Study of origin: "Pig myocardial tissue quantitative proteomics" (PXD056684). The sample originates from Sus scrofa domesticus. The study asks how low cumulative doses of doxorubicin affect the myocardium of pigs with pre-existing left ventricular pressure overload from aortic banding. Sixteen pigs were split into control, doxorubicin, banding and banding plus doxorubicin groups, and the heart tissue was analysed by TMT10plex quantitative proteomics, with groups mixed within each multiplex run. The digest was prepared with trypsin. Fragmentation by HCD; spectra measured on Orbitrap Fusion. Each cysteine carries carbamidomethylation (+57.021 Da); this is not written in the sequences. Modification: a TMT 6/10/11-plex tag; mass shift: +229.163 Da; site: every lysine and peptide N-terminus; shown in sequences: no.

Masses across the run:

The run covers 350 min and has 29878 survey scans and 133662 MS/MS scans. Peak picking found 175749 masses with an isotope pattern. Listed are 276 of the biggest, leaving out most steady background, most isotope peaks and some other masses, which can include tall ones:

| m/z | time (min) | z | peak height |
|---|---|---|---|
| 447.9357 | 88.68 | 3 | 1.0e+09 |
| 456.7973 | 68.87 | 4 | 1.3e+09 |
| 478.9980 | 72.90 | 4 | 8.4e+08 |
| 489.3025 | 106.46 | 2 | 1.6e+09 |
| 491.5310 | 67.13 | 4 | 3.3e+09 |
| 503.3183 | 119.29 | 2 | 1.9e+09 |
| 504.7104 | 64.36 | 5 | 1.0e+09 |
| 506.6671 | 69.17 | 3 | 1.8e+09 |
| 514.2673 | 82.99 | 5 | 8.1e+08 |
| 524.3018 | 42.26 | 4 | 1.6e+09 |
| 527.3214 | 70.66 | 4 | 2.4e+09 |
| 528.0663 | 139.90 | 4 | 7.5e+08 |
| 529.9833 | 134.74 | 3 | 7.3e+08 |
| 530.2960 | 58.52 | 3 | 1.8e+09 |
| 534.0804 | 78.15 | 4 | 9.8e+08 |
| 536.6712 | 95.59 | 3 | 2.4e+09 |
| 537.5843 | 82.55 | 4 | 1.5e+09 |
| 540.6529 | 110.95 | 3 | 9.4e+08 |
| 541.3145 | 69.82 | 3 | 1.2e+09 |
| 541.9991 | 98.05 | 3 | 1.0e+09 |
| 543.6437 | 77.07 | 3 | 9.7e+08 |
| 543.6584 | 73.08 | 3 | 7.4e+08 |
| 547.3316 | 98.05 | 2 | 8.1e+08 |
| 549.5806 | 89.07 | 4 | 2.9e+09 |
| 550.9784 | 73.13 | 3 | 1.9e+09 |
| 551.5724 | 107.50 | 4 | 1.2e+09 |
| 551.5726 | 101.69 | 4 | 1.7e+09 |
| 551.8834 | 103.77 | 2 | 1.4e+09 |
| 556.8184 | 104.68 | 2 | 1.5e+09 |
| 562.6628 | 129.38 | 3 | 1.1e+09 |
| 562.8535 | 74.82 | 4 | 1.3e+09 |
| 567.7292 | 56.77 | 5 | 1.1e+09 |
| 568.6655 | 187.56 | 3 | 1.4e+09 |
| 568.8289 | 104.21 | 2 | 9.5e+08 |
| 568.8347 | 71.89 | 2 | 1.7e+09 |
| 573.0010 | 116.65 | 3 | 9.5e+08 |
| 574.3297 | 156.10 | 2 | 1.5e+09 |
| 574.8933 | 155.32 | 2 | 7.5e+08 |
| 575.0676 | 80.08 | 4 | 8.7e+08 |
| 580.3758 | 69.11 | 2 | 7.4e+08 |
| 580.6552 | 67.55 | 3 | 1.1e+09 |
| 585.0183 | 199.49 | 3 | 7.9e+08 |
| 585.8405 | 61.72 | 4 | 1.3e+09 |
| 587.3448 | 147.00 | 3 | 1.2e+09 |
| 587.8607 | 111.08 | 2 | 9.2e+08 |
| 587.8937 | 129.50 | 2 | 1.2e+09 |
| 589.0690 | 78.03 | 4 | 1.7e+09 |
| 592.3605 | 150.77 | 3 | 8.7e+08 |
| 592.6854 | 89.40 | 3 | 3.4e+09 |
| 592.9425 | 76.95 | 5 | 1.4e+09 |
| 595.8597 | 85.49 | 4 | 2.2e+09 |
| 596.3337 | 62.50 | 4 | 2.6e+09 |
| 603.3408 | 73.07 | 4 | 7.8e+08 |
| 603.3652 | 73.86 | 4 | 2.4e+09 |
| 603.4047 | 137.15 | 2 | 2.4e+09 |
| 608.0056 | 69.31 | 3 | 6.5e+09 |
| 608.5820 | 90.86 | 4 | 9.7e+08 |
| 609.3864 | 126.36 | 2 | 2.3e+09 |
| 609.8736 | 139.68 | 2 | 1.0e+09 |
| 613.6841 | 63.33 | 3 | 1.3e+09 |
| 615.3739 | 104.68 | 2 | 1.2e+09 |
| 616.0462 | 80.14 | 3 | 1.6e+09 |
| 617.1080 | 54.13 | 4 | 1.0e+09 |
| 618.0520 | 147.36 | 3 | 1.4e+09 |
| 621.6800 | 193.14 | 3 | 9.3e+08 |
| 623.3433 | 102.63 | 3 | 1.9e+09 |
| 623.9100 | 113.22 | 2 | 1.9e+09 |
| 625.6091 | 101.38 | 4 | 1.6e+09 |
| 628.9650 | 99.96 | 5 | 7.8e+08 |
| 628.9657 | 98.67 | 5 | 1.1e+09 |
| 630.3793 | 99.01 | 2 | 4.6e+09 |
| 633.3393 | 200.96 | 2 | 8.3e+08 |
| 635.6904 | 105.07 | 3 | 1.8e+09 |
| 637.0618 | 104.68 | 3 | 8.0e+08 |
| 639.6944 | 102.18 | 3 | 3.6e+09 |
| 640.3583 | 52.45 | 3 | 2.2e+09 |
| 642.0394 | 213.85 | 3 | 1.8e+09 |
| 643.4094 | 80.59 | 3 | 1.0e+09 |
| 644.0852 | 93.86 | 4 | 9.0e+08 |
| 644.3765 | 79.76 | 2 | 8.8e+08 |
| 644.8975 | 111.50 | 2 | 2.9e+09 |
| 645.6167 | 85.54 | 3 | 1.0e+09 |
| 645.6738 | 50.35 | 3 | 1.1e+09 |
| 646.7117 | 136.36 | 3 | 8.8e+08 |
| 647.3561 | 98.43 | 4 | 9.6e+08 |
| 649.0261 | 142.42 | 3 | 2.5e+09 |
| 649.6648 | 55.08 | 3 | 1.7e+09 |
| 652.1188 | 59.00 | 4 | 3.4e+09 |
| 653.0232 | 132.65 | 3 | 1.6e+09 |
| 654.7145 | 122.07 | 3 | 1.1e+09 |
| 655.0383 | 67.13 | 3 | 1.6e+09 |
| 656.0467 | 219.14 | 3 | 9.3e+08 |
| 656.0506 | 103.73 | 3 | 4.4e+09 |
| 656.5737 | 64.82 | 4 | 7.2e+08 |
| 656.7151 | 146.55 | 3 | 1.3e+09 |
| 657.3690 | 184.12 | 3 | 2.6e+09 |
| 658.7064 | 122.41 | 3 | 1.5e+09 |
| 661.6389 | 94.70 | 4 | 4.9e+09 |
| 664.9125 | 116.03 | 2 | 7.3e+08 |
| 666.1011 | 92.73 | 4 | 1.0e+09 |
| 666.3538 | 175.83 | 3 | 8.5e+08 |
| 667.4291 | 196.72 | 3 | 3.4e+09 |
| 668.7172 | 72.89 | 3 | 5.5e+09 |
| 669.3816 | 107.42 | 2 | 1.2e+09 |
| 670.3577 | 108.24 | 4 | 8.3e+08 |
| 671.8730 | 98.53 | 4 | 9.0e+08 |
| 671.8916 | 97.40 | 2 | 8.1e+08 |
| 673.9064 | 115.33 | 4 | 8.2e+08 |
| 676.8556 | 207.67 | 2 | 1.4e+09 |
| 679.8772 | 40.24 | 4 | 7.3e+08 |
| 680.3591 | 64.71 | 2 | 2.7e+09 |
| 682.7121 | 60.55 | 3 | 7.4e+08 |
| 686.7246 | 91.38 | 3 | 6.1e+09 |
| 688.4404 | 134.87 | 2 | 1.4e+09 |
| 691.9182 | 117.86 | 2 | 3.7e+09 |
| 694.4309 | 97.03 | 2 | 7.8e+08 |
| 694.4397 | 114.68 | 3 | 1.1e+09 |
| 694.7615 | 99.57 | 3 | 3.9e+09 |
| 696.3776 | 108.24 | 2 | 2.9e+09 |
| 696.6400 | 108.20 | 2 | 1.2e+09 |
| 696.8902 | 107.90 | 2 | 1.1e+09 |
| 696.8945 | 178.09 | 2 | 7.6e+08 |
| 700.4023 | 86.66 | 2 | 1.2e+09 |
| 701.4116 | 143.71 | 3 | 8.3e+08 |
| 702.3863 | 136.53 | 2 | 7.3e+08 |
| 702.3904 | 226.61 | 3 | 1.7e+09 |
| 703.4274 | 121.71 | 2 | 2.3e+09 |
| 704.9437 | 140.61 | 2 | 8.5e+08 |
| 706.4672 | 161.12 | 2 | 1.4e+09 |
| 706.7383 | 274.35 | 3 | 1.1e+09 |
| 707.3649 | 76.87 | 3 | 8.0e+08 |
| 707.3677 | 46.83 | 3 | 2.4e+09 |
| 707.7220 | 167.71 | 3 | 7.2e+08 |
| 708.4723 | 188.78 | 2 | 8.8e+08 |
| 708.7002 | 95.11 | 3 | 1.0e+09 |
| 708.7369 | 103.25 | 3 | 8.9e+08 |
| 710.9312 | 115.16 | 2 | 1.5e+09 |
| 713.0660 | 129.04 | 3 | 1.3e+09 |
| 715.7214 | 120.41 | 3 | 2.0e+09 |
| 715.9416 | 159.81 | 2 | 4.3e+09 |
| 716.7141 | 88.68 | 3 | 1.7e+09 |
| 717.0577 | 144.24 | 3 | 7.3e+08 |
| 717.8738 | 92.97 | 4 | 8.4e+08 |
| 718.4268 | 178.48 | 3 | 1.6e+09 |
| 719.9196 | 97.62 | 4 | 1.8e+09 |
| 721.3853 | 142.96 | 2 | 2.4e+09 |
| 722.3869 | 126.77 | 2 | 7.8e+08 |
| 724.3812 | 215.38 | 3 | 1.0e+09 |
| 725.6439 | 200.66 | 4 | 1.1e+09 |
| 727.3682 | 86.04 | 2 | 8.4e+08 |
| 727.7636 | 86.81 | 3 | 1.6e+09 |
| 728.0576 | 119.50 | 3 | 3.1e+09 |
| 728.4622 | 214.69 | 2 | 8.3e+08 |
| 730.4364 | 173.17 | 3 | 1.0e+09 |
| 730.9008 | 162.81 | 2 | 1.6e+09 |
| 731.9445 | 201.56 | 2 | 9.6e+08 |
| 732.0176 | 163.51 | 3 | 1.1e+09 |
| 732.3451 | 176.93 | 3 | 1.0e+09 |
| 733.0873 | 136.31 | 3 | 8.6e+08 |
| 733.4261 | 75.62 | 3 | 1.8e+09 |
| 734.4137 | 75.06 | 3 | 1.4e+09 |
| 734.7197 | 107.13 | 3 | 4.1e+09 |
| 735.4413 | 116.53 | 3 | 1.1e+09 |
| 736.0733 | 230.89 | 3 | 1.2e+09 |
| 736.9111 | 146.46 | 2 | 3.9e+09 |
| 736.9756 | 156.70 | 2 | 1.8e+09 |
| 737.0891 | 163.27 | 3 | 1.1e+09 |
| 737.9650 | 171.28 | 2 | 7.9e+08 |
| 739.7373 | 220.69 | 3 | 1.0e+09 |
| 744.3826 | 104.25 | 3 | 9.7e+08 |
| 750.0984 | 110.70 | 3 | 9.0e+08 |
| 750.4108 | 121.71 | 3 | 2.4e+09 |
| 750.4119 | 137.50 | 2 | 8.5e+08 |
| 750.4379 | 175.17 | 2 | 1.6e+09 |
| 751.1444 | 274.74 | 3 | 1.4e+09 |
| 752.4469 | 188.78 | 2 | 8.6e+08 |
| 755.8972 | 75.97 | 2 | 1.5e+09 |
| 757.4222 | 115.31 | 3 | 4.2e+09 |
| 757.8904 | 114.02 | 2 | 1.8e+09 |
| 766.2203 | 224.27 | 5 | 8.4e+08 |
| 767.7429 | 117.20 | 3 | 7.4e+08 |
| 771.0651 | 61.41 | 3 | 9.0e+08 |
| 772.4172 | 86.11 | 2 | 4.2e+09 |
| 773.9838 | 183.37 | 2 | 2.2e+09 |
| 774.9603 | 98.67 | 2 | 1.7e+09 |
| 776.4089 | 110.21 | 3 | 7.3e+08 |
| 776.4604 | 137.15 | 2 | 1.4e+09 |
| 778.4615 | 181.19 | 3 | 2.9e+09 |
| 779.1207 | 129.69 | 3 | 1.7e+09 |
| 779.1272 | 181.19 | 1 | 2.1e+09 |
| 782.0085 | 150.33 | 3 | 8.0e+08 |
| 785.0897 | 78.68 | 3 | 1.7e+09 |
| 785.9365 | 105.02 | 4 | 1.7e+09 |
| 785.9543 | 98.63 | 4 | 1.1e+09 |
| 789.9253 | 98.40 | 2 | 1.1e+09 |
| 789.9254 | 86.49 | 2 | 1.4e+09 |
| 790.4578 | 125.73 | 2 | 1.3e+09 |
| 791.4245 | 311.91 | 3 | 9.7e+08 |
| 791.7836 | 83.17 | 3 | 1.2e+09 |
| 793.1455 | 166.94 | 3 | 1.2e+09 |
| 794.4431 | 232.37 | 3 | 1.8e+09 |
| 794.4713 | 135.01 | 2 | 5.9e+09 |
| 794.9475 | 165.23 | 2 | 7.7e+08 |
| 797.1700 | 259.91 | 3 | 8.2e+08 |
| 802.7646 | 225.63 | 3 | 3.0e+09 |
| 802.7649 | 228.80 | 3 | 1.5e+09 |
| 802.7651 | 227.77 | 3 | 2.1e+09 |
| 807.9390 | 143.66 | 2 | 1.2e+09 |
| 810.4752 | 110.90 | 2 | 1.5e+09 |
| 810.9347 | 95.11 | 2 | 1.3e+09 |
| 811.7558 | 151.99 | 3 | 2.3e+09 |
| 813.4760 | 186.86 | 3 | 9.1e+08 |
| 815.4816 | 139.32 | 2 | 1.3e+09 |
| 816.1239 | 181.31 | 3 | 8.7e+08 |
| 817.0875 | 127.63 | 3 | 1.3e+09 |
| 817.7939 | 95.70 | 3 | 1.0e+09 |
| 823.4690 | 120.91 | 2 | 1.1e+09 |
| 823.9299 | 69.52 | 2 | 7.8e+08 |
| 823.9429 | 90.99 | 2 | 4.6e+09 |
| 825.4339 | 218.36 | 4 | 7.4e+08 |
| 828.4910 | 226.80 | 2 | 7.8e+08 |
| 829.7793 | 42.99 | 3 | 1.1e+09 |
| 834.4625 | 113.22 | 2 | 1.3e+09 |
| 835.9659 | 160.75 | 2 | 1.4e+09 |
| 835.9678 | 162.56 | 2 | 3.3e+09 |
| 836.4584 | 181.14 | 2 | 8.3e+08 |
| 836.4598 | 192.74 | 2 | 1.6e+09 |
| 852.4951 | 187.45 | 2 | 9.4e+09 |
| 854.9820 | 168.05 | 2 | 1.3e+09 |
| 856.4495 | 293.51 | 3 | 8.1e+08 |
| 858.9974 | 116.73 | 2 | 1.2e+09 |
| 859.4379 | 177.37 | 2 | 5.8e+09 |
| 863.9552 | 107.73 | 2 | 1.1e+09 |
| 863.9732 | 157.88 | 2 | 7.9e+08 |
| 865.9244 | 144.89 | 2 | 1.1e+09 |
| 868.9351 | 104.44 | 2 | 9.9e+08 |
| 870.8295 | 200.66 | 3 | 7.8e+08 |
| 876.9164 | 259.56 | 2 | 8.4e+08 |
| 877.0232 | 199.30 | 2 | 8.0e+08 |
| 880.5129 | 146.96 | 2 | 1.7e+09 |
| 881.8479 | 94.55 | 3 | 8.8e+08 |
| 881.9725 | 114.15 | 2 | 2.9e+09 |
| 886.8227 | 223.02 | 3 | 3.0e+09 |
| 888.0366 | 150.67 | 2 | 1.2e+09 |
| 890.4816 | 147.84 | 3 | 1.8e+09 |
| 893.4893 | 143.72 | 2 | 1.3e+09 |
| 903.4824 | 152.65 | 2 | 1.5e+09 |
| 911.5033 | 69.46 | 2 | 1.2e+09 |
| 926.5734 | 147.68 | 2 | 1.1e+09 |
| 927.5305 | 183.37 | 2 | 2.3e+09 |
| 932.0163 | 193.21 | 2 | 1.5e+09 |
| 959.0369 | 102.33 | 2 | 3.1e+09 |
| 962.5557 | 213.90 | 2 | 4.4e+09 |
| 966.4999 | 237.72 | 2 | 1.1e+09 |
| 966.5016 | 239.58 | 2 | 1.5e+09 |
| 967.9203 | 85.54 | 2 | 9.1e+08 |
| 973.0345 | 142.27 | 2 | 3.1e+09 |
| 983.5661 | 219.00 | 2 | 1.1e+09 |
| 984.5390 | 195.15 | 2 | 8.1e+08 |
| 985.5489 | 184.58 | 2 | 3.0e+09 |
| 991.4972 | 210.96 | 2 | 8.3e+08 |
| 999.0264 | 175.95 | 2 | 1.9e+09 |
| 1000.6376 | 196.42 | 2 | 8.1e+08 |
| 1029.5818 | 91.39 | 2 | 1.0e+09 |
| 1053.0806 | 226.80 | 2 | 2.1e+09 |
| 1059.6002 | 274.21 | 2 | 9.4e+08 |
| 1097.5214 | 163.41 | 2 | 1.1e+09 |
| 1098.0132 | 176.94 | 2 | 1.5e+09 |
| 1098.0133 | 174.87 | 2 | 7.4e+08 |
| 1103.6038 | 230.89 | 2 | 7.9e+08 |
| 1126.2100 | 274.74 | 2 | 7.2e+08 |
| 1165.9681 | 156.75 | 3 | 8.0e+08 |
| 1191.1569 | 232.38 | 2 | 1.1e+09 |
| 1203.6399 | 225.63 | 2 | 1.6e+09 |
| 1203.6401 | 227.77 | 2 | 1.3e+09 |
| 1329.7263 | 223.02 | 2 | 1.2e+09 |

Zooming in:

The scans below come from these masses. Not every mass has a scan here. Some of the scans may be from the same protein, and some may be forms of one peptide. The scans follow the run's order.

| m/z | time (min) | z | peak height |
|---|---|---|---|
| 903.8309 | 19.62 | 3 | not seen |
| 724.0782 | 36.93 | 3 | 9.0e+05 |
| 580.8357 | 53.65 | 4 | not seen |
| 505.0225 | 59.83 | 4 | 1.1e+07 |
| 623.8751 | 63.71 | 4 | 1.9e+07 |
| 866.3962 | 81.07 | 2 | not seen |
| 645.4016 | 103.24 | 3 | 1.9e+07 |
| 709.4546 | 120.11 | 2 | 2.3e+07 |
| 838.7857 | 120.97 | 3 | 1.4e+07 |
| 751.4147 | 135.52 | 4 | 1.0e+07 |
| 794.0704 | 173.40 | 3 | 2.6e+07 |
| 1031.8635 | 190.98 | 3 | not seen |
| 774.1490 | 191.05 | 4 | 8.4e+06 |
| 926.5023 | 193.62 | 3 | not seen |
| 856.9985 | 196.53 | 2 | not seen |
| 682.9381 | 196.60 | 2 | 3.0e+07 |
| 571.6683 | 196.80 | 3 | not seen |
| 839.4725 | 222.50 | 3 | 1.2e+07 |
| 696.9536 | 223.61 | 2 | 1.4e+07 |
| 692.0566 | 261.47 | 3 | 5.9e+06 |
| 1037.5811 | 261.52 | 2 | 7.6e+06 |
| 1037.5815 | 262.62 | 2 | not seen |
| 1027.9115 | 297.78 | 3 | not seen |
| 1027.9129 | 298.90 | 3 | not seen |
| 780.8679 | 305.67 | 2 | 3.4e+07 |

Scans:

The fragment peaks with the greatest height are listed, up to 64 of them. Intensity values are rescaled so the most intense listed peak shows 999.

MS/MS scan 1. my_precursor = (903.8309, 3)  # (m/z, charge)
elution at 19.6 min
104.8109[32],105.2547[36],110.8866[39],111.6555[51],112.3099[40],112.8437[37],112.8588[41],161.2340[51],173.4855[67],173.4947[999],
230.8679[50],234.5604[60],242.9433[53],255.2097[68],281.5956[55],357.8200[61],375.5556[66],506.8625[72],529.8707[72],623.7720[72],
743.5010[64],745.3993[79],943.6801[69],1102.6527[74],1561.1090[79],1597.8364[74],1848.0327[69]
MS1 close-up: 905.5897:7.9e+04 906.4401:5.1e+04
Potential peptides: unidentified

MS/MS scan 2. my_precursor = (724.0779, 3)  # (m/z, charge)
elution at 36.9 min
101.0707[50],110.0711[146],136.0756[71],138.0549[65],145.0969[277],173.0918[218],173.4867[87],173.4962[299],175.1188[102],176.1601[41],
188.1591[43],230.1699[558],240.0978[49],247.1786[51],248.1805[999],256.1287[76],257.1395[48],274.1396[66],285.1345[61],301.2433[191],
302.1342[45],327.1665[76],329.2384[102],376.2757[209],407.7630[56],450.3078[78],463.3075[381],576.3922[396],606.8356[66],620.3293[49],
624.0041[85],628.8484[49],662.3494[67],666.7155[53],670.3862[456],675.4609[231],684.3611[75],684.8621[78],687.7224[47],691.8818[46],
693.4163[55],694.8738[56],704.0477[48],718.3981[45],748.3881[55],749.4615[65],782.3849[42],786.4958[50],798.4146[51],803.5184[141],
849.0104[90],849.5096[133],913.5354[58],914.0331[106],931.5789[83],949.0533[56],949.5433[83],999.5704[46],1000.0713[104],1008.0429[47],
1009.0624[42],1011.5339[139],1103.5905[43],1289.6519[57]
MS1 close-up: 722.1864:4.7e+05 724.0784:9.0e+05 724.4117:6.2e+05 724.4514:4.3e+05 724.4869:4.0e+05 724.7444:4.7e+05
Potential peptides:
  TATAEAQSLHQQVLSK (confidence 90%)
Protein: Xin actin binding repeat containing 1 (XIRP1, A0A8D1GT57)
Matched peaks:
ion	m/z
y1	376.28
y2	463.31
y3	576.39
y4	675.46
y5	803.52
y6	931.58
b10^2+	620.33
b11^2+	684.36
b12^2+	748.39
y5-NH3	786.50
parent-NH3^3+	718.40
internal TAE	302.13
imm(Q)	101.07
imm(H)	110.07
cleaved tag	230.17
b11^2+ isotope	684.86

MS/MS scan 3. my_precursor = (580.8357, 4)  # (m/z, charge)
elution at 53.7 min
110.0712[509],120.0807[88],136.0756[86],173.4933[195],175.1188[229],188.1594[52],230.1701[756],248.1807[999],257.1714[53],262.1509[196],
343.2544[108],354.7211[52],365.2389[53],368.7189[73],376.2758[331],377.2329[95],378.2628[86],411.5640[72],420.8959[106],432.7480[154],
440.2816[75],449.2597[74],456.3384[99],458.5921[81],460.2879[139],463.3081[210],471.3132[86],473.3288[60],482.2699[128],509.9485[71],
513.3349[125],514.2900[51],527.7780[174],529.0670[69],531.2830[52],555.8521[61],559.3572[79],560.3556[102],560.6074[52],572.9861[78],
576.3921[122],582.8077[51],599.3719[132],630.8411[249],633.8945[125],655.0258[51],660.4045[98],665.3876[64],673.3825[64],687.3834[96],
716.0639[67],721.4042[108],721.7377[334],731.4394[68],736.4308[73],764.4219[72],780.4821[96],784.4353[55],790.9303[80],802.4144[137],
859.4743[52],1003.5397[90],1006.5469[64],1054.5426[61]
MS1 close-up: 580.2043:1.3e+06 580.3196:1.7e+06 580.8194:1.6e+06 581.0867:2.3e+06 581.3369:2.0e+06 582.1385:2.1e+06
Potential peptides:
  ARPQAGEDKEGFLSK (confidence 90%)
Protein: DnaJ heat shock protein family (Hsp40) member A3 (DNAJA3, A0A8D0VLW7)
Matched peaks:
ion	m/z
y1	376.28
y2	463.31
y3	576.39
y5	780.48
y7^2+	633.89
y10^2+	784.44
b5^2+	377.23
b8	1054.54
b8^2+	527.78
b10^3+	514.29
b2-NH3	440.28
b4-NH3	665.39
b5-NH3	736.43
b5-NH3^2+	368.72
b11-NH3^2+	790.93
imm(F)	120.08
cleaved tag	230.17

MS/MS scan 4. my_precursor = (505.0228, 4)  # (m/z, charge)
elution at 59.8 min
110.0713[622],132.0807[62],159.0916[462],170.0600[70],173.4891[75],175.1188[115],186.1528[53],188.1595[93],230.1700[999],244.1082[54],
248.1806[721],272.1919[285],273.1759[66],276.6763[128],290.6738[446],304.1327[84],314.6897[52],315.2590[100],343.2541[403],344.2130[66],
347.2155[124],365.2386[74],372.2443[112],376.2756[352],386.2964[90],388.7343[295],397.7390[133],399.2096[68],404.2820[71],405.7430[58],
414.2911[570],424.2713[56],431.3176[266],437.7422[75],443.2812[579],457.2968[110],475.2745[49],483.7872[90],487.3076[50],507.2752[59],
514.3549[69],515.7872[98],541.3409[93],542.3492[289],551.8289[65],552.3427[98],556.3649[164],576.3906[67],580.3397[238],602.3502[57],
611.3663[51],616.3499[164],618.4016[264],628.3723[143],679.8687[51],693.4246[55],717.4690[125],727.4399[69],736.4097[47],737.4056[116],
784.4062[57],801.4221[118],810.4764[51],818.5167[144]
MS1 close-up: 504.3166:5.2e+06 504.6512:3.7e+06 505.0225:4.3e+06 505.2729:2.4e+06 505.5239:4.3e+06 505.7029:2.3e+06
Potential peptides:
  MPVAVM(+15.99)AESAFNFK via the M+1 peak (confidence 45%)
Protein: COP9 signalosome complex subunit 8 (A0A8D1RF58), if the peptide is right
Matched peaks:
ion	m/z
y1	376.28
b4	628.37
b5	727.44
b6-CH4SO	810.48
cleaved tag	230.17

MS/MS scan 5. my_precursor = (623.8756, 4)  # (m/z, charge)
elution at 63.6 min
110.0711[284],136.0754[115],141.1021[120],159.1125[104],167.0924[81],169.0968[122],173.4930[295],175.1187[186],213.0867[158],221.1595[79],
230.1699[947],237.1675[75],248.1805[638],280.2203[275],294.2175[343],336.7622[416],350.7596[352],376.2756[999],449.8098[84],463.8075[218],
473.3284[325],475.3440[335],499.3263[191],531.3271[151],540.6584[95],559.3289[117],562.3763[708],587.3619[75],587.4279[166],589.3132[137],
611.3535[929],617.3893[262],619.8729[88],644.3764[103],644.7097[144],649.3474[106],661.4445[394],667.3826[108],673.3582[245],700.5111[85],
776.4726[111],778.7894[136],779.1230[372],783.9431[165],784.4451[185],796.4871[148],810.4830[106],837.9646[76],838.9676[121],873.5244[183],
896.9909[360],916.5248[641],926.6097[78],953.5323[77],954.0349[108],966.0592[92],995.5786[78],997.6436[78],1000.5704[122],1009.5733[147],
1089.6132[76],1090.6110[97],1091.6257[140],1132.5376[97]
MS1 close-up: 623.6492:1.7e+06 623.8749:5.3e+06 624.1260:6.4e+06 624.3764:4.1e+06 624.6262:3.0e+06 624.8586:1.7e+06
Potential peptides:
  KLPEAPRPQGSPDVSVK (confidence 99%)
Protein: Xin actin binding repeat containing 1 (XIRP1, A0A8D1GT57)
Matched peaks:
ion	m/z
y1	376.28
y2	475.34
y3	562.38
y4	661.44
y5	776.47
y6	873.52
y13^2+	783.94
y15^2+	896.99
y16^2+	953.53
b1	587.43
b1^2+	294.22
b2	700.51
b2^2+	350.76
b4	926.61
b4^2+	463.81
b5	997.64
b5^2+	499.33
b11^2+	810.48
b11^3+	540.66
b13^2+	916.52
b13^3+	611.35
b14^2+	966.06
b14^3+	644.38
b15^2+	1009.57
b7-NH3^2+	617.39
internal AP-CO	141.10
internal AP	169.10
internal PD	213.09
cleaved tag	230.17
b14^3+ isotope	644.71
y13^2+ isotope	784.45
y16^2+ isotope	954.03

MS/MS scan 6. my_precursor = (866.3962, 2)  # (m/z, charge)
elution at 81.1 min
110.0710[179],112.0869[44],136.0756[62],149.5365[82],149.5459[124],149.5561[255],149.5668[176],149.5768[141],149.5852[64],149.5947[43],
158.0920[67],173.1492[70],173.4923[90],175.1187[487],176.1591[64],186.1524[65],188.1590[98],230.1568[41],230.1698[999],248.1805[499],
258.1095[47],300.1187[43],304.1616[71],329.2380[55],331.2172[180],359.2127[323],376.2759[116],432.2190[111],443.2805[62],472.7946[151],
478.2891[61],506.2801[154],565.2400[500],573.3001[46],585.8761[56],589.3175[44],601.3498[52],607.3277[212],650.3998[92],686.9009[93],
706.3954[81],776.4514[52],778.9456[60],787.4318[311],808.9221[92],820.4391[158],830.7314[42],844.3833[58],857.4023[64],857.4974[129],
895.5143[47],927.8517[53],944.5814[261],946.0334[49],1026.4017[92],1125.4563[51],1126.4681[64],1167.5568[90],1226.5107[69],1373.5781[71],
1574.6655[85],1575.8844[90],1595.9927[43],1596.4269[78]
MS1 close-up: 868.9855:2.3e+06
Potential peptides:
  EFTVNMTDTCER (confidence 99%)
Protein: DnaJ heat shock protein family (Hsp40) member A3 (DNAJA3, A0A8D0VLW7)
Matched peaks:
ion	m/z
y1	175.12
y2	304.16
y4	565.24
y8	1026.40
y9	1125.46
y10	1226.51
y11	1373.58
b1	359.21
b2	506.28
b3	607.33
b4	706.40
b5	820.44
b8	1167.56
y1-NH3	158.09
b3-H2O	589.32
a1	331.22
a2	478.29
imm(R-NH3)	112.09
cleaved tag	230.17
y9 isotope	1126.47

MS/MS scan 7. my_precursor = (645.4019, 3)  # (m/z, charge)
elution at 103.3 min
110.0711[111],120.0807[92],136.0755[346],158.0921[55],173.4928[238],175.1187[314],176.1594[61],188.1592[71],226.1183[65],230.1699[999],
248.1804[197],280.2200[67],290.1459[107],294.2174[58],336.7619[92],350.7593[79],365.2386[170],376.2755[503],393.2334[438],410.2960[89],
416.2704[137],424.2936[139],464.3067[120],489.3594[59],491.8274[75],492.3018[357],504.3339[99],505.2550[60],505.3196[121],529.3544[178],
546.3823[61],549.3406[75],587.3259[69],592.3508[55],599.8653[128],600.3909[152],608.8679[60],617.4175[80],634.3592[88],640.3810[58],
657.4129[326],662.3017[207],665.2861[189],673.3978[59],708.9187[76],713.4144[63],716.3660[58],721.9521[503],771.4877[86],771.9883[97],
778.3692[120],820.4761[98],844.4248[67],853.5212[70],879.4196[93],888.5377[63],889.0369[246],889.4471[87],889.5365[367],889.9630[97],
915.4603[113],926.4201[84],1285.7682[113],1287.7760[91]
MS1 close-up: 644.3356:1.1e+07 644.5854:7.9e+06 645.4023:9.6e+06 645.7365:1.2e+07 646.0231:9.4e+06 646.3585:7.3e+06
Potential peptides:
  YVPQLLKEEK (confidence 99%)
Protein: NAD(P)(+)--arginine ADP-ribosyltransferase (ART3, A0A4X1SYL8)
Matched peaks:
ion	m/z
y1	376.28
y2	505.32
y3	634.36
y8^2+	721.95
y9^2+	771.49
b1	393.23
b2	492.30
y6-H2O^2+	600.39
a1	365.24
a2	464.31
imm(Y)	136.08
cleaved tag	230.17
y9^2+ isotope	771.99

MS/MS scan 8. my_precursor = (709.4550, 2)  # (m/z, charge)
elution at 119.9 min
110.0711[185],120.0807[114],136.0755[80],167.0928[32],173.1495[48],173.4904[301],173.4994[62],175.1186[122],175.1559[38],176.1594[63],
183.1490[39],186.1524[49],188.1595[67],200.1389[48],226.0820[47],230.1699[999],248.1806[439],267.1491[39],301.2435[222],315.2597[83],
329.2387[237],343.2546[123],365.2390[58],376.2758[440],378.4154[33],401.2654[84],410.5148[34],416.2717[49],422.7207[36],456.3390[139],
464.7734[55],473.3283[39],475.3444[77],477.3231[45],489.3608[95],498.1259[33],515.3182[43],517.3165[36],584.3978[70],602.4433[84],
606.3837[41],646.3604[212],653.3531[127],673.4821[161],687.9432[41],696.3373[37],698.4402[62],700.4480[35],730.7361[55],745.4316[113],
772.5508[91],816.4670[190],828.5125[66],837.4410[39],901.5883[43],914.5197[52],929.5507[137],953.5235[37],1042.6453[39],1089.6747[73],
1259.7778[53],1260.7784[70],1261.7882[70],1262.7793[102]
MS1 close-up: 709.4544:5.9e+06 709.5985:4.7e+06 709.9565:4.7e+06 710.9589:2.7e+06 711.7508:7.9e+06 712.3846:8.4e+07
Potential peptides:
  VSTEVALLK (confidence 99%)
Protein: Xin actin binding repeat containing 1 (XIRP1, A0A8D1GT57)
Matched peaks:
ion	m/z
y1	376.28
y2	489.36
y3	602.44
y4	673.48
y5	772.55
y6	901.59
y8	1089.67
b1	329.24
b2	416.27
b3	517.32
b4	646.36
b5	745.43
b6	816.47
b7	929.55
b8	1042.65
a1	301.24
parent-H2O^2+	700.45
cleaved tag	230.17

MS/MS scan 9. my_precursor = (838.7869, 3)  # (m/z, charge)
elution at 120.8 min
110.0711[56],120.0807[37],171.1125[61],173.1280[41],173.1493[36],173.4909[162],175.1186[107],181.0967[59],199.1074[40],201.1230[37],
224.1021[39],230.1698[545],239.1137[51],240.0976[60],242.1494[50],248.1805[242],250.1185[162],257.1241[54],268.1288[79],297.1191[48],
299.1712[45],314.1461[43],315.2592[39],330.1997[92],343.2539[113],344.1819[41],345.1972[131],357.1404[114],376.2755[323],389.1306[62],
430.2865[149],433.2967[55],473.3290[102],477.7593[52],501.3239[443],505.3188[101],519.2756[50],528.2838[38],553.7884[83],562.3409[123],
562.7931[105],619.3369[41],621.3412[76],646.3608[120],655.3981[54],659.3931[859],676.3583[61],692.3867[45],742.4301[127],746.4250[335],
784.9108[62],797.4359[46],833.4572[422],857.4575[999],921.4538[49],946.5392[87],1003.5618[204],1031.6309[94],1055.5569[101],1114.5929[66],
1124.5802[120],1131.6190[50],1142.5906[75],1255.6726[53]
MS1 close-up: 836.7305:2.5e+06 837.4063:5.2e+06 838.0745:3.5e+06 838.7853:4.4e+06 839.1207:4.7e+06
Potential peptides:
  LSAPGSDPTSLQQGLSSPGEK (confidence 99%)
Protein: Xin actin binding repeat containing 1 (XIRP1, A0A8D1GT57)
Matched peaks:
ion	m/z
y1	376.28
y2	505.32
y3	562.34
y4	659.39
y4^2+	330.20
y5	746.43
y6	833.46
y7	946.54
y8	1003.56
y9	1131.62
b1	343.25
b2	430.29
b3	501.32
b5	655.40
b6	742.43
b7	857.46
b9	1055.56
b10	1142.59
b11	1255.67
y9-NH3	1114.59
y10-H2O^2+	621.34
b10-H2O	1124.58
a1	315.26
a3	473.33
internal GL	171.11
internal SL-CO	173.13
internal PT-H2O	181.10
internal PT	199.11
internal SL	201.12
internal LQ	242.15
internal QQ	257.12
internal QGL	299.17
internal QQG	314.15
internal PGSD	357.14
cleaved tag	230.17

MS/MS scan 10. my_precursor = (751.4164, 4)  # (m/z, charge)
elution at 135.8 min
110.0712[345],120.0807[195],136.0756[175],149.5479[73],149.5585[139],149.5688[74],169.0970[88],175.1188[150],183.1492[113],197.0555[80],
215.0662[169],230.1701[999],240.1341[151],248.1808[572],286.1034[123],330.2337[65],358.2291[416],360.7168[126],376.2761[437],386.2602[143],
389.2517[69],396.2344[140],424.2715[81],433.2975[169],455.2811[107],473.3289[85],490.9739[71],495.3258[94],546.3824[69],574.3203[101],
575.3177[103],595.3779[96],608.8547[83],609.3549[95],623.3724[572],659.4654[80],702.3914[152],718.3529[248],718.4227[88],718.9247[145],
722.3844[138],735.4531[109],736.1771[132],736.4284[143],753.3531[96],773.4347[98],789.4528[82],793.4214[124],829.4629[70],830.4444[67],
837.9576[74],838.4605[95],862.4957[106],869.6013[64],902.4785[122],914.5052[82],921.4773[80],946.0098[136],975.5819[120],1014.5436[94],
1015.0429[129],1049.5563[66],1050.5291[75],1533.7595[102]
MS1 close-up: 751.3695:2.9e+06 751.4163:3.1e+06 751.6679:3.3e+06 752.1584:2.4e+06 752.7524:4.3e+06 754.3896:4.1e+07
Potential peptides:
  GAPPAPAALHKPEASVEQAFGELTR (confidence 99%)
Protein: Xin actin binding repeat containing 1 (XIRP1, A0A8D1GT57)
Matched peaks:
ion	m/z
y1	175.12
y3	389.25
y5	575.32
y6	722.38
y7	793.42
y8	921.48
y9	1050.53
y14	1533.76
y15^2+	946.01
y16^2+	1014.54
b2	358.23
b3	455.28
b5	623.37
b8	862.50
b9	975.58
b11^2+	735.45
a2	330.23
a5	595.38
internal APA	240.13
imm(H)	110.07
imm(F)	120.08
cleaved tag	230.17
y16^2+ isotope	1015.04

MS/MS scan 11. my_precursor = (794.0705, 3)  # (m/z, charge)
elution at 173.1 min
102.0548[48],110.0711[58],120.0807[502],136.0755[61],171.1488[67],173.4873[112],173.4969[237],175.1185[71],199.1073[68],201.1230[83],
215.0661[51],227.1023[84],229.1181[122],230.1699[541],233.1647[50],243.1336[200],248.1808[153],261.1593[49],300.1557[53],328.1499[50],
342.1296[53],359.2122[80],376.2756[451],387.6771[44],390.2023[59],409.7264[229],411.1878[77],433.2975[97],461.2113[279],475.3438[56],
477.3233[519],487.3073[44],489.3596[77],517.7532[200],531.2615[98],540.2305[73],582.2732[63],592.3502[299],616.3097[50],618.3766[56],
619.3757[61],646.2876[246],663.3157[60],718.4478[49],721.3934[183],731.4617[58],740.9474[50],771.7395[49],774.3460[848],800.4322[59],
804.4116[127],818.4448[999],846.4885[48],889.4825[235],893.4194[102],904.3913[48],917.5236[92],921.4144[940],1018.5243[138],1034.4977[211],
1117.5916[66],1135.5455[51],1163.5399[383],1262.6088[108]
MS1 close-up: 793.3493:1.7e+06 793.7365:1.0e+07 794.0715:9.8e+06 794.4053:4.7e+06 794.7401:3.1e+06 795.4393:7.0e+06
Potential peptides: unidentified
Some peaks fit a peptide that may have been co-isolated: EGDDQFLEVVEAPEDTK [z=3] - y1 376.28, y2 477.32, b3 531.26, y3 592.35, b4 646.29, y4 721.39, b5 774.35, y5 818.44, y6 889.48, b6 921.41, y7 1018.52, b7 1034.50, y8 1117.59, b8 1163.54, b9 1262.61

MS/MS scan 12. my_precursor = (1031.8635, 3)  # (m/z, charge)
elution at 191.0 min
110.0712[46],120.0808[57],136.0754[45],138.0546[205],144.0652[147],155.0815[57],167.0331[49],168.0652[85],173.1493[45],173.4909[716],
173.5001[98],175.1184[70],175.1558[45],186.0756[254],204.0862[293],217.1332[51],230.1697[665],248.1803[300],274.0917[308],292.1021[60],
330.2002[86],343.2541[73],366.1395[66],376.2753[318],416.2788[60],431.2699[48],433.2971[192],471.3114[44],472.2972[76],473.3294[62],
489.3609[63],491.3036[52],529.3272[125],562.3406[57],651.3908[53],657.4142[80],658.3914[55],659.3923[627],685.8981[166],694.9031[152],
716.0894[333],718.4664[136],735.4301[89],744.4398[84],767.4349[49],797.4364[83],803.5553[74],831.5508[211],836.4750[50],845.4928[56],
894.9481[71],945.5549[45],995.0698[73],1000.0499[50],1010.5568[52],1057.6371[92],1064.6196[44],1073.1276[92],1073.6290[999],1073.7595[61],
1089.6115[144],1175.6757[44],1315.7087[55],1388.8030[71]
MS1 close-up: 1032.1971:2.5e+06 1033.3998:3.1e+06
Potential peptides:
  MKIPEPFS(+947.32)VPEGK (confidence 90%)
Protein: NAD(P)(+)--arginine ADP-ribosyltransferase (ART3, A0A4X1SYL8)
Matched peaks:
ion	m/z
y1	376.28
y2	433.30
y3	562.34
y4	659.39
y4^2+	330.20
y6	845.49
y8	1089.61
y10	1315.71
b2	718.47
b3	831.55
b3^2+	416.28
b5	1057.64
b5^2+	529.33
b7^2+	651.39
b8	1388.80
b8^2+	694.90
b9^2+	744.44
b8-H2O^2+	685.90
b9-H2O^2+	735.43
a3	803.56
HexNAc fragment	138.05
HexNAc fragment	144.07
HexNAc-2H2O	168.07
HexNAc-H2O	186.08
HexNAc	204.09
NeuAc-H2O	274.09
NeuAc	292.10
HexHexNAc	366.14
Y0^3+	716.09
Y0^2+	1073.63
imm(F)	120.08
cleaved tag	230.17

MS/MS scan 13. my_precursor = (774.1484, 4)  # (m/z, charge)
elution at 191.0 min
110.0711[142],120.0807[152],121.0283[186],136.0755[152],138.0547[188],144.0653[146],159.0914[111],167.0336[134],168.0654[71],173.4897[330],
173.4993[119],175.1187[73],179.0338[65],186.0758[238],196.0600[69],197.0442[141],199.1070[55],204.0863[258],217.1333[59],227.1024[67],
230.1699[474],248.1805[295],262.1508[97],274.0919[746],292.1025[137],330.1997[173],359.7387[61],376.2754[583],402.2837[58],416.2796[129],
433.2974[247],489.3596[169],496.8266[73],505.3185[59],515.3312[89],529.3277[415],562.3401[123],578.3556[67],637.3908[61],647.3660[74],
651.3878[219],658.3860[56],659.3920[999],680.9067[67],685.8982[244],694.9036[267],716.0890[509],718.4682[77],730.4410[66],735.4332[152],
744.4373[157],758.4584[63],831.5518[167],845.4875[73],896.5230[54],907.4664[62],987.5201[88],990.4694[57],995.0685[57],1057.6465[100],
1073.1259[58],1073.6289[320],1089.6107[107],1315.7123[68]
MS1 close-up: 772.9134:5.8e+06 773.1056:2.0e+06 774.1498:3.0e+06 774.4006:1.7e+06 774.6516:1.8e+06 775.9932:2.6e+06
Potential peptides:
  MKIPEPFS(+947.32)VPEGK (confidence 90%)
Protein: NAD(P)(+)--arginine ADP-ribosyltransferase (ART3, A0A4X1SYL8)
Matched peaks:
ion	m/z
y1	376.28
y2	433.30
y3	562.34
y4	659.39
y4^2+	330.20
y5	758.46
y6	845.49
y8	1089.61
y10	1315.71
b2	718.47
b2^2+	359.74
b3	831.55
b3^2+	416.28
b5	1057.65
b5^2+	529.33
b7^2+	651.39
b8^2+	694.90
b9^2+	744.44
b8-H2O^2+	685.90
b9-H2O^2+	735.43
HexNAc fragment	138.05
HexNAc fragment	144.07
HexNAc-2H2O	168.07
HexNAc-H2O	186.08
HexNAc	204.09
NeuAc-H2O	274.09
NeuAc	292.10
Y0^3+	716.09
Y0^2+	1073.63
internal PE-CO	199.11
internal PE	227.10
imm(F)	120.08
cleaved tag	230.17

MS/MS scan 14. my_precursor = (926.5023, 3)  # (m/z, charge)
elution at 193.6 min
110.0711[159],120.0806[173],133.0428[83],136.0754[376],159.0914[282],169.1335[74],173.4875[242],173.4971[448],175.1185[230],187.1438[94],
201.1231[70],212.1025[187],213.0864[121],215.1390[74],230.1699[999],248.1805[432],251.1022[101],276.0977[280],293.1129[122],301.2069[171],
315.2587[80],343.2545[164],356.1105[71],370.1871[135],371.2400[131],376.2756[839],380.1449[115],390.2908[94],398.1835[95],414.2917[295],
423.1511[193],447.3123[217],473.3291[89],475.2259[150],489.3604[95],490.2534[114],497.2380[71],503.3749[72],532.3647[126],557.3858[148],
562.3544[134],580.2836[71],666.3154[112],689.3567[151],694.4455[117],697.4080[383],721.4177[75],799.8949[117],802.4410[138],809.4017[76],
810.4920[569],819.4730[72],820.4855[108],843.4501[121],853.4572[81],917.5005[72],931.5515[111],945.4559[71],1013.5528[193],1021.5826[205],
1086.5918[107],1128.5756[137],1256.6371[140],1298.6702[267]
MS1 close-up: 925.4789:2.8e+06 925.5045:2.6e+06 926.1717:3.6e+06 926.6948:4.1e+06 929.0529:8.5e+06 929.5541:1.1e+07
Potential peptides:
  ALPGELPGGWVTIQDGIYTAHPVR via the M+1 peak (confidence 90%)
Protein: Xin actin binding repeat containing 1 (XIRP1, A0A8D1GT57)
Matched peaks:
ion	m/z
y1	175.12
y3	371.24
y7	843.45
y9	1013.55
y10	1128.58
y11	1256.64
b1	301.21
b2	414.29
b5	697.41
b6	810.49
b9	1021.58
internal PGG	212.10
internal PGGW	398.18
imm(H)	110.07
imm(Y)	136.08
imm(W)	159.09
cleaved tag	230.17

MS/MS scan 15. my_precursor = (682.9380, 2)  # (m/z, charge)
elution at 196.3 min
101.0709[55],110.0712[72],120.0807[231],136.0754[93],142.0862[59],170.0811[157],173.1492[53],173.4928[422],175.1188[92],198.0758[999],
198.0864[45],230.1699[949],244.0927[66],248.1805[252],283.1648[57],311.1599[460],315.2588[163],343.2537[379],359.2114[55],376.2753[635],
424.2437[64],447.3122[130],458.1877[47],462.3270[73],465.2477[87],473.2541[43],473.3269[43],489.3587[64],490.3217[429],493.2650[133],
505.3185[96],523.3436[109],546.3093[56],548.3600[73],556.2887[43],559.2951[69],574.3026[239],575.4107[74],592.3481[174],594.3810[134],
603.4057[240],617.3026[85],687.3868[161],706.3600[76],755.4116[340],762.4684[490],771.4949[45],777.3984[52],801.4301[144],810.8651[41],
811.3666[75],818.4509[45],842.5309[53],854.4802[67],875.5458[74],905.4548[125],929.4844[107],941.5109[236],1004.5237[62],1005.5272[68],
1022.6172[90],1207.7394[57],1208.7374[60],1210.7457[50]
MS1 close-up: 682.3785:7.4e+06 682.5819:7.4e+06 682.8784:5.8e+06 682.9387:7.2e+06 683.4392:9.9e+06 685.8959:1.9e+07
Potential peptides:
  LFLPAAFK (confidence 99%)
Protein: NAD(P)(+)--arginine ADP-ribosyltransferase (ART3, A0A4X1SYL8)
Matched peaks:
ion	m/z
y1	376.28
y2	523.34
y3	594.38
y5	762.47
y6	875.55
y7	1022.62
b1	343.25
b2	490.32
b3	603.41
b5	771.49
b6	842.53
a1	315.26
a2	462.33
a3	575.41
imm(F)	120.08
cleaved tag	230.17

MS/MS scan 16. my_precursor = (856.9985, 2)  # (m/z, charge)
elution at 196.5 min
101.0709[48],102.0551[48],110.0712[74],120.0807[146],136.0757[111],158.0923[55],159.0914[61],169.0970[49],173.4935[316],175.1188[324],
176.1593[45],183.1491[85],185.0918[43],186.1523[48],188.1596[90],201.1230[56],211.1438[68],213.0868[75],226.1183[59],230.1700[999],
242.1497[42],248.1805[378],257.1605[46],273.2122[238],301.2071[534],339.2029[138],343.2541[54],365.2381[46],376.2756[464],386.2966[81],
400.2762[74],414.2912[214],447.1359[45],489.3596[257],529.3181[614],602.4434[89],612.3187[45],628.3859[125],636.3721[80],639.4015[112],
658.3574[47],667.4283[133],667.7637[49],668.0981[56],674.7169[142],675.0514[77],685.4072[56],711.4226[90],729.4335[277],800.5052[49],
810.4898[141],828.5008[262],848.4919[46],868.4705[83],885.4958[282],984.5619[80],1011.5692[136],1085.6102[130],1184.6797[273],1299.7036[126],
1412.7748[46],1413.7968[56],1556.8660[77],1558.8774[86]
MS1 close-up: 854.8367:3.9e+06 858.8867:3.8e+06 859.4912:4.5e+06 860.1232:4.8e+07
Potential peptides:
  AIDVTVPLQCLVR (confidence 99%)
Protein: DnaJ homolog subfamily C member 11 (A0A480KF92)
Matched peaks:
ion	m/z
y1	175.12
y7	885.50
y8	984.56
y9	1085.61
y10	1184.68
y11	1299.70
b1	301.21
b2	414.29
b3	529.32
b4	628.39
b5	729.43
b6	828.50
y1-NH3	158.09
y2-NH3	257.16
y7-NH3	868.47
b5-H2O	711.42
b6-H2O	810.49
a1	273.21
a2	386.30
a6	800.51
parent-NH3^2+	848.49
internal PL-CO	183.15
internal VT	201.12
internal PL	211.14
internal LQ	242.15
internal PLQ	339.20
internal PLQCL	612.32
imm(Q)	101.07
cleaved tag	230.17

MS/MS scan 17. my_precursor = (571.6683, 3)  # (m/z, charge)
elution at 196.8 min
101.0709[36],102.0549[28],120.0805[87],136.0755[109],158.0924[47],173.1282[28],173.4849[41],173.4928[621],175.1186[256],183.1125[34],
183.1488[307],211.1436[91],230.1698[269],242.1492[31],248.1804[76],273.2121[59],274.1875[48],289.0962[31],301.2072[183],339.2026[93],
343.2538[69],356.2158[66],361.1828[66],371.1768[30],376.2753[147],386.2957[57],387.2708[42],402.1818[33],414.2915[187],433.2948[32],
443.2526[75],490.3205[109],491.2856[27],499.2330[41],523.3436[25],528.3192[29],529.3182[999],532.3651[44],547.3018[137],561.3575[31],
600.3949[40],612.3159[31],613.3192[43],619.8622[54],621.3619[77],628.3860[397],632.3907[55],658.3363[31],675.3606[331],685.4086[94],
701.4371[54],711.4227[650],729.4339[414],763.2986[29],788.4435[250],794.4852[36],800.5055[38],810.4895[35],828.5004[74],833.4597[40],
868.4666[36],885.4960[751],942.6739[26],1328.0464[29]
Same neutral mass as scan 16, in a different charge state and at about the same time. Shared peaks include scan 16's b1, b2, b3, b4, b5, b6, y1 and y7.
Potential peptides:
  AIDVTVPLQCLVR (confidence 99%)
Protein: DnaJ homolog subfamily C member 11 (A0A480KF92)
Matched peaks:
ion	m/z
y1	175.12
y2	274.19
y3	387.27
y4	547.30
y5	675.36
y6	788.44
y7	885.50
y7^2+	443.25
b1	301.21
b2	414.29
b3	529.32
b4	628.39
b5	729.43
b6	828.50
y1-NH3	158.09
y5-NH3	658.34
y7-NH3	868.47
b5-H2O	711.42
b6-H2O	810.49
a1	273.21
a2	386.30
a4	600.39
a5	701.44
a6	800.51
internal PL-CO	183.15
internal PL	211.14
internal LQ	242.15
internal QC	289.10
internal PLQ	339.20
internal LQC	402.18
internal PLQC	499.23
internal PLQCL	612.32
imm(Q)	101.07
cleaved tag	230.17

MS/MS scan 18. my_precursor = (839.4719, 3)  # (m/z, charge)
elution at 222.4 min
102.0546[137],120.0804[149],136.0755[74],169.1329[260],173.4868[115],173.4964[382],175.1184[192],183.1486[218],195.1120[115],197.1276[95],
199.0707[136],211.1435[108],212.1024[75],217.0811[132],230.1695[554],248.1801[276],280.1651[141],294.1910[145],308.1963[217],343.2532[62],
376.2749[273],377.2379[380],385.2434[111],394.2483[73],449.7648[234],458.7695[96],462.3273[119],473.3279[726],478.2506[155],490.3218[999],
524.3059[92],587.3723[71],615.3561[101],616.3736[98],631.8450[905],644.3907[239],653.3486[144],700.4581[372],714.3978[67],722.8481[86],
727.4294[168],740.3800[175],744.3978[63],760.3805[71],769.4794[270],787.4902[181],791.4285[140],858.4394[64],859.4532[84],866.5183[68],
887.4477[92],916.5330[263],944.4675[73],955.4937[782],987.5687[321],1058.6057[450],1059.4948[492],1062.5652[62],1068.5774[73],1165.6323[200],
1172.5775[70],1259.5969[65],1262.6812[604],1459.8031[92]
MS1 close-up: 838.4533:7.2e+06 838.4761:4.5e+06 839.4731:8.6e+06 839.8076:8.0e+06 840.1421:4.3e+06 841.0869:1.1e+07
Potential peptides:
  FIPLSEAAPVPPIPNEQQLAR (confidence 99%)
Protein: COP9 signalosome complex subunit 8 (A0A8D1RF58)
Matched peaks:
ion	m/z
y1	175.12
y5	615.36
y6	744.40
y7	858.44
y8	955.49
y8^2+	478.25
y9	1068.58
y10	1165.63
y11	1262.68
y11^2+	631.85
b1	377.24
b2	490.32
b3	587.37
b4	700.46
b5	787.49
b6	916.53
b7	987.57
b8	1058.61
b5-H2O	769.48
a2	462.33
internal PV-CO	169.13
internal IP-CO	183.15
internal PP	195.11
internal PV	197.13
internal SE-H2O	199.07
internal IP	211.14
internal PN	212.10
internal SE	217.08
internal PPI	308.20
imm(E)	102.05
imm(F)	120.08
cleaved tag	230.17

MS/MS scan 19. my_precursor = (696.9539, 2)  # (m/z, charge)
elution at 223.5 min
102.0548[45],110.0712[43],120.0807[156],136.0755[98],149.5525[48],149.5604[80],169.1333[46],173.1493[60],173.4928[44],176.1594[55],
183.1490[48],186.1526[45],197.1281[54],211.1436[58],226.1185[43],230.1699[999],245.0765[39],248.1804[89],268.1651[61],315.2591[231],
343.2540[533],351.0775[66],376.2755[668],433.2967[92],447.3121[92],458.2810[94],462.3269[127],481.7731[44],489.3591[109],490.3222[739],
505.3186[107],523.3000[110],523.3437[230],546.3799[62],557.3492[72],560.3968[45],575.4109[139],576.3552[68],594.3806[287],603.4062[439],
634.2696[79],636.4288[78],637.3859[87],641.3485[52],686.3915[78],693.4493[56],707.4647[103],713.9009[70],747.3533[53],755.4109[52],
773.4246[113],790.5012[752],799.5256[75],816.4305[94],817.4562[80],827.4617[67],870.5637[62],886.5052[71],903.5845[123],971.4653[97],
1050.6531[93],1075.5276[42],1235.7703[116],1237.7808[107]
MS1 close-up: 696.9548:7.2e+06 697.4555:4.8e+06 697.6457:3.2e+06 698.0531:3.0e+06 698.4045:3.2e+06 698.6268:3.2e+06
Potential peptides:
  LFLPVAFK (confidence 99%)
Protein: a variant or close relative of NAD(P)(+)--arginine ADP-ribosyltransferase (ART3, A0A4X1SYL8)
Matched peaks:
ion	m/z
y1	376.28
y2	523.34
y3	594.38
y4	693.45
y5	790.50
y6	903.58
y7	1050.65
b1	343.25
b2	490.32
b3	603.41
b5	799.53
b6	870.56
a1	315.26
a2	462.33
a3	575.41
internal PV-CO	169.13
internal LP-CO	183.15
internal PV	197.13
internal LP	211.14
internal PVA	268.17
imm(F)	120.08
cleaved tag	230.17

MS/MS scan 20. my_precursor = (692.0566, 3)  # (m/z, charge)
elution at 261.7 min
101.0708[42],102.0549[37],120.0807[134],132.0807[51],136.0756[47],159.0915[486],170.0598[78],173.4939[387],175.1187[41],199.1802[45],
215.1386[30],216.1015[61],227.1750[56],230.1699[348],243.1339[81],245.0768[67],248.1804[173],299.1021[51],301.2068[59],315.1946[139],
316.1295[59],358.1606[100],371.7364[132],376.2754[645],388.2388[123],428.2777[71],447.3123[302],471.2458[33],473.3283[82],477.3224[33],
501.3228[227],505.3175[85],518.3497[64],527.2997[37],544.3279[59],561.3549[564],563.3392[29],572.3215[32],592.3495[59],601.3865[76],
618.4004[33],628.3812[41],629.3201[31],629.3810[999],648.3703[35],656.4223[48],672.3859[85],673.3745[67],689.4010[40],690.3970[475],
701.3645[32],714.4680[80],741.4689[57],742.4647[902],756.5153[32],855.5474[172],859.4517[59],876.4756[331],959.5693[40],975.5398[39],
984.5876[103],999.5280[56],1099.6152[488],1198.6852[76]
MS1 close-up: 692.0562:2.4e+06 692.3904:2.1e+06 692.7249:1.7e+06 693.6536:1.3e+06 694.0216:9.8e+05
Potential peptides:
  ASLQLLEDVWENAK (confidence 99%)
Protein: NAD(P)(+)--arginine ADP-ribosyltransferase (ART3, A0A4X1SYL8)
Matched peaks:
ion	m/z
y1	376.28
y2	447.31
y3	561.35
y4	690.40
y5	876.48
y6	975.54
b1	301.21
b2	388.24
b3	501.32
b4	629.38
b5	742.46
b6	855.55
b7	984.59
b8	1099.62
b9	1198.69
y3-NH3	544.33
y4-H2O	672.39
y4-NH3	673.37
y5-NH3	859.45
a3	473.33
a4	601.39
a5	714.47
internal LL-CO	199.18
internal LE-CO	215.14
internal LL	227.18
internal LE	243.13
internal ED	245.08
internal WE	316.13
internal LED	358.16
internal LLED	471.25
imm(Q)	101.07
imm(E)	102.05
imm(W)	159.09
cleaved tag	230.17

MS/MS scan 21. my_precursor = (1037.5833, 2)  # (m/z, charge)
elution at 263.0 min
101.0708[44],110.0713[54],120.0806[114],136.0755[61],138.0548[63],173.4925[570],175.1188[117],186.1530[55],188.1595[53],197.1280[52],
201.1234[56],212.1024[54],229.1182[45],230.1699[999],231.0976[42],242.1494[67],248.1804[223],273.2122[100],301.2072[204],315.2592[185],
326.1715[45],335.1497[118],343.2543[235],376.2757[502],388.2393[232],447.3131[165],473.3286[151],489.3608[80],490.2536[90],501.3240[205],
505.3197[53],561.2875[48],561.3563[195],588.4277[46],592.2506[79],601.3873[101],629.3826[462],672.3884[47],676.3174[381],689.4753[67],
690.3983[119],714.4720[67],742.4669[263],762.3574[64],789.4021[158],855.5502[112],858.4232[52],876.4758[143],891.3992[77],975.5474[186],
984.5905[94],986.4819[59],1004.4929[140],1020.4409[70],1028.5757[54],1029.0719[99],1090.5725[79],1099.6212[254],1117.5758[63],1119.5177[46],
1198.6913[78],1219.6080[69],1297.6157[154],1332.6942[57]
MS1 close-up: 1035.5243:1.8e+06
Same neutral mass as scan 20, at another charge. Shared peaks include that scan's b8, b9, y1, y2, y3, y4, y5 and y6.
Potential peptides:
  ASLQLLEDVWENAK (confidence 99%)
Protein: NAD(P)(+)--arginine ADP-ribosyltransferase (ART3, A0A4X1SYL8)
Matched peaks:
ion	m/z
y1	376.28
y2	447.31
y3	561.36
y4	690.40
y5	876.48
y6	975.55
y7	1090.57
y8	1219.61
y9	1332.69
b1	301.21
b2	388.24
b3	501.32
b4	629.38
b5	742.47
b6	855.55
b7	984.59
b8	1099.62
b9	1198.69
y4-H2O	672.39
a1	273.21
a3	473.33
a4	601.39
a5	714.47
parent-H2O^2+	1028.58
parent-NH3^2+	1029.07
internal SL	201.12
internal LQ	242.15
imm(Q)	101.07
cleaved tag	230.17

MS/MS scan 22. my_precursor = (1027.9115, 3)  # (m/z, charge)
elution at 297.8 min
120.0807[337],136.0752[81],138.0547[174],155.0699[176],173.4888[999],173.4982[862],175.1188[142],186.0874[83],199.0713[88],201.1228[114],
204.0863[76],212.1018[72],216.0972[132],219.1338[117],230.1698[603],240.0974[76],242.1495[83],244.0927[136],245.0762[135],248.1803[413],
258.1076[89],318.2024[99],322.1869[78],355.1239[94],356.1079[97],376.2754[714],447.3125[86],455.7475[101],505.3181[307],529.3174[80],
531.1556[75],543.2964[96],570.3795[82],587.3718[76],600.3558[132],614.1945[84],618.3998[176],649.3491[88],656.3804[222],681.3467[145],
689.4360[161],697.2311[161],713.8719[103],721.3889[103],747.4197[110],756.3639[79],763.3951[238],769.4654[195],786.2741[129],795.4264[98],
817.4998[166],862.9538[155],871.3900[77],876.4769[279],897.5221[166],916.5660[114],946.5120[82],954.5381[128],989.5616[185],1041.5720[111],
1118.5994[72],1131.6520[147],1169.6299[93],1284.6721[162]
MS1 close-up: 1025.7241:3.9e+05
Potential peptides:
  SPEILQGSQQELQGLLSQVQALEK (confidence 99%)
Protein: Xin actin binding repeat containing 1 (XIRP1, A0A8D1GT57)
Matched peaks:
ion	m/z
y1	376.28
y2	505.32
y3	618.40
y4	689.44
y5	817.50
y6	916.57
y8	1131.65
b3	543.30
b4	656.38
b5	769.47
b6	897.52
b7	954.54
b8	1041.57
b9	1169.63
cleaved tag	230.17

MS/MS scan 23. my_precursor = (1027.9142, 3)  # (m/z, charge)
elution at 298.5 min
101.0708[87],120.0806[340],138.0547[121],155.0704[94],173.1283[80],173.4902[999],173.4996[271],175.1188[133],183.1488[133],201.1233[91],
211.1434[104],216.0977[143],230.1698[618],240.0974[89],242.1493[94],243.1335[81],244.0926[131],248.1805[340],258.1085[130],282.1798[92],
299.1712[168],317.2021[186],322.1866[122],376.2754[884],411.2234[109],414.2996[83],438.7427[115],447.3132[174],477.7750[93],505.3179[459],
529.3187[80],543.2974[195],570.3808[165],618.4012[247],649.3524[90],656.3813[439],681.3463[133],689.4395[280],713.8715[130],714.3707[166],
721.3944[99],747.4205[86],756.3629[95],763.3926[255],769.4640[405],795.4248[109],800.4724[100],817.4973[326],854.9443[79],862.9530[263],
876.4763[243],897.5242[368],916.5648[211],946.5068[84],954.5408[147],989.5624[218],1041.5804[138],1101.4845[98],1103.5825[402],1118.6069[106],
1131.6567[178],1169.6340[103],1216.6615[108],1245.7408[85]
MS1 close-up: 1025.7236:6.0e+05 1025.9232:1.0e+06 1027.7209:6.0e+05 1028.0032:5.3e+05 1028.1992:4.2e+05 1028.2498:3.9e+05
Same precursor as scan 22. The peaks in common include scan 22's b9, y1, y2, y3, y4, y5, y6 and y8.
Potential peptides:
  SPEILQGSQQELQGLLSQVQALEK (confidence 99%)
Protein: Xin actin binding repeat containing 1 (XIRP1, A0A8D1GT57)
Matched peaks:
ion	m/z
y1	376.28
y2	505.32
y3	618.40
y4	689.44
y5	817.50
y6	916.56
y8	1131.66
b1	317.20
b3	543.30
b4	656.38
b5	769.46
b6	897.52
b7	954.54
b8	1041.58
b9	1169.63
y5-NH3	800.47
internal LQG	299.17
imm(Q)	101.07
cleaved tag	230.17

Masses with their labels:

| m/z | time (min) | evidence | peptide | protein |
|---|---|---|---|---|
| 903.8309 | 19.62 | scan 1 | no label | - |
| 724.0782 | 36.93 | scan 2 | TATAEAQSLHQQVLSK | XIRP1 |
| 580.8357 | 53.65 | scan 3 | ARPQAGEDKEGFLSK | DNAJA3 |
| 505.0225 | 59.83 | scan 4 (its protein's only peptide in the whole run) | MPVAVM(+15.99)AESAFNFK via the M+1 peak (only a guess) | COP9 signalosome complex subunit 8 (A0A8D1RF58), if the peptide is right (rests on one peptide) |
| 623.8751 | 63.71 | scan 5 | KLPEAPRPQGSPDVSVK | XIRP1 |
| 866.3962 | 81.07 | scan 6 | EFTVNMTDTCER | DNAJA3 |
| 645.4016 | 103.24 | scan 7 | YVPQLLKEEK | ART3 |
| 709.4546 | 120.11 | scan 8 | VSTEVALLK | XIRP1 |
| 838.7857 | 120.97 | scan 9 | LSAPGSDPTSLQQGLSSPGEK | XIRP1 |
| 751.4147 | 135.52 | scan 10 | GAPPAPAALHKPEASVEQAFGELTR | XIRP1 |
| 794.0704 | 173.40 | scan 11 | no label | - |
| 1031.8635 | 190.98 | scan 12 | MKIPEPFS(+947.32)VPEGK | ART3 |
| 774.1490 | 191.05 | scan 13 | MKIPEPFS(+947.32)VPEGK | ART3 |
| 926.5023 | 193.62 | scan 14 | ALPGELPGGWVTIQDGIYTAHPVR via the M+1 peak | XIRP1 |
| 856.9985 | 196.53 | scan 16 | AIDVTVPLQCLVR | DnaJ homolog subfamily C member 11 (A0A480KF92) |
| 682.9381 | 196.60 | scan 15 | LFLPAAFK | ART3 |
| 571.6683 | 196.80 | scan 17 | AIDVTVPLQCLVR | DnaJ homolog subfamily C member 11 (A0A480KF92) |
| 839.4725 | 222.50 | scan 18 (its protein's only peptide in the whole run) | FIPLSEAAPVPPIPNEQQLAR | COP9 signalosome complex subunit 8 (A0A8D1RF58) (rests on one peptide) |
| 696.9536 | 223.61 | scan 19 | LFLPVAFK | a variant or close relative of ART3 |
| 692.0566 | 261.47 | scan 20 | ASLQLLEDVWENAK | ART3 |
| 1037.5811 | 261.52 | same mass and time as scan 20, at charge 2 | ASLQLLEDVWENAK | ART3 |
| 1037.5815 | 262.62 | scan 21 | ASLQLLEDVWENAK | ART3 |
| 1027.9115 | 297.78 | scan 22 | SPEILQGSQQELQGLLSQVQALEK | XIRP1 |
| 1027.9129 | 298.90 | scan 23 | SPEILQGSQQELQGLLSQVQALEK | XIRP1 |
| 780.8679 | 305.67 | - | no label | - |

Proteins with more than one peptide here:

- Scans 2, 5, 8, 9, 10, 14, 22 and 23: 7 peptides of Xin actin binding repeat containing 1 (XIRP1, A0A8D1GT57). These scans cover residues 1076-1091, 1143-1166, 1447-1467, 1479-1502, 1525-1558 and 1699-1715 of its 1861 residues.
- Scans 3 and 6: 2 peptides of DnaJ heat shock protein family (Hsp40) member A3 (DNAJA3, A0A8D0VLW7). These scans cover residues 227-238 and 514-528 of its 535 residues.
- Scans 7, 12, 13, 15, 19, 20 and 21: 5 peptides of NAD(P)(+)--arginine ADP-ribosyltransferase (ART3, A0A4X1SYL8) or of its close relatives.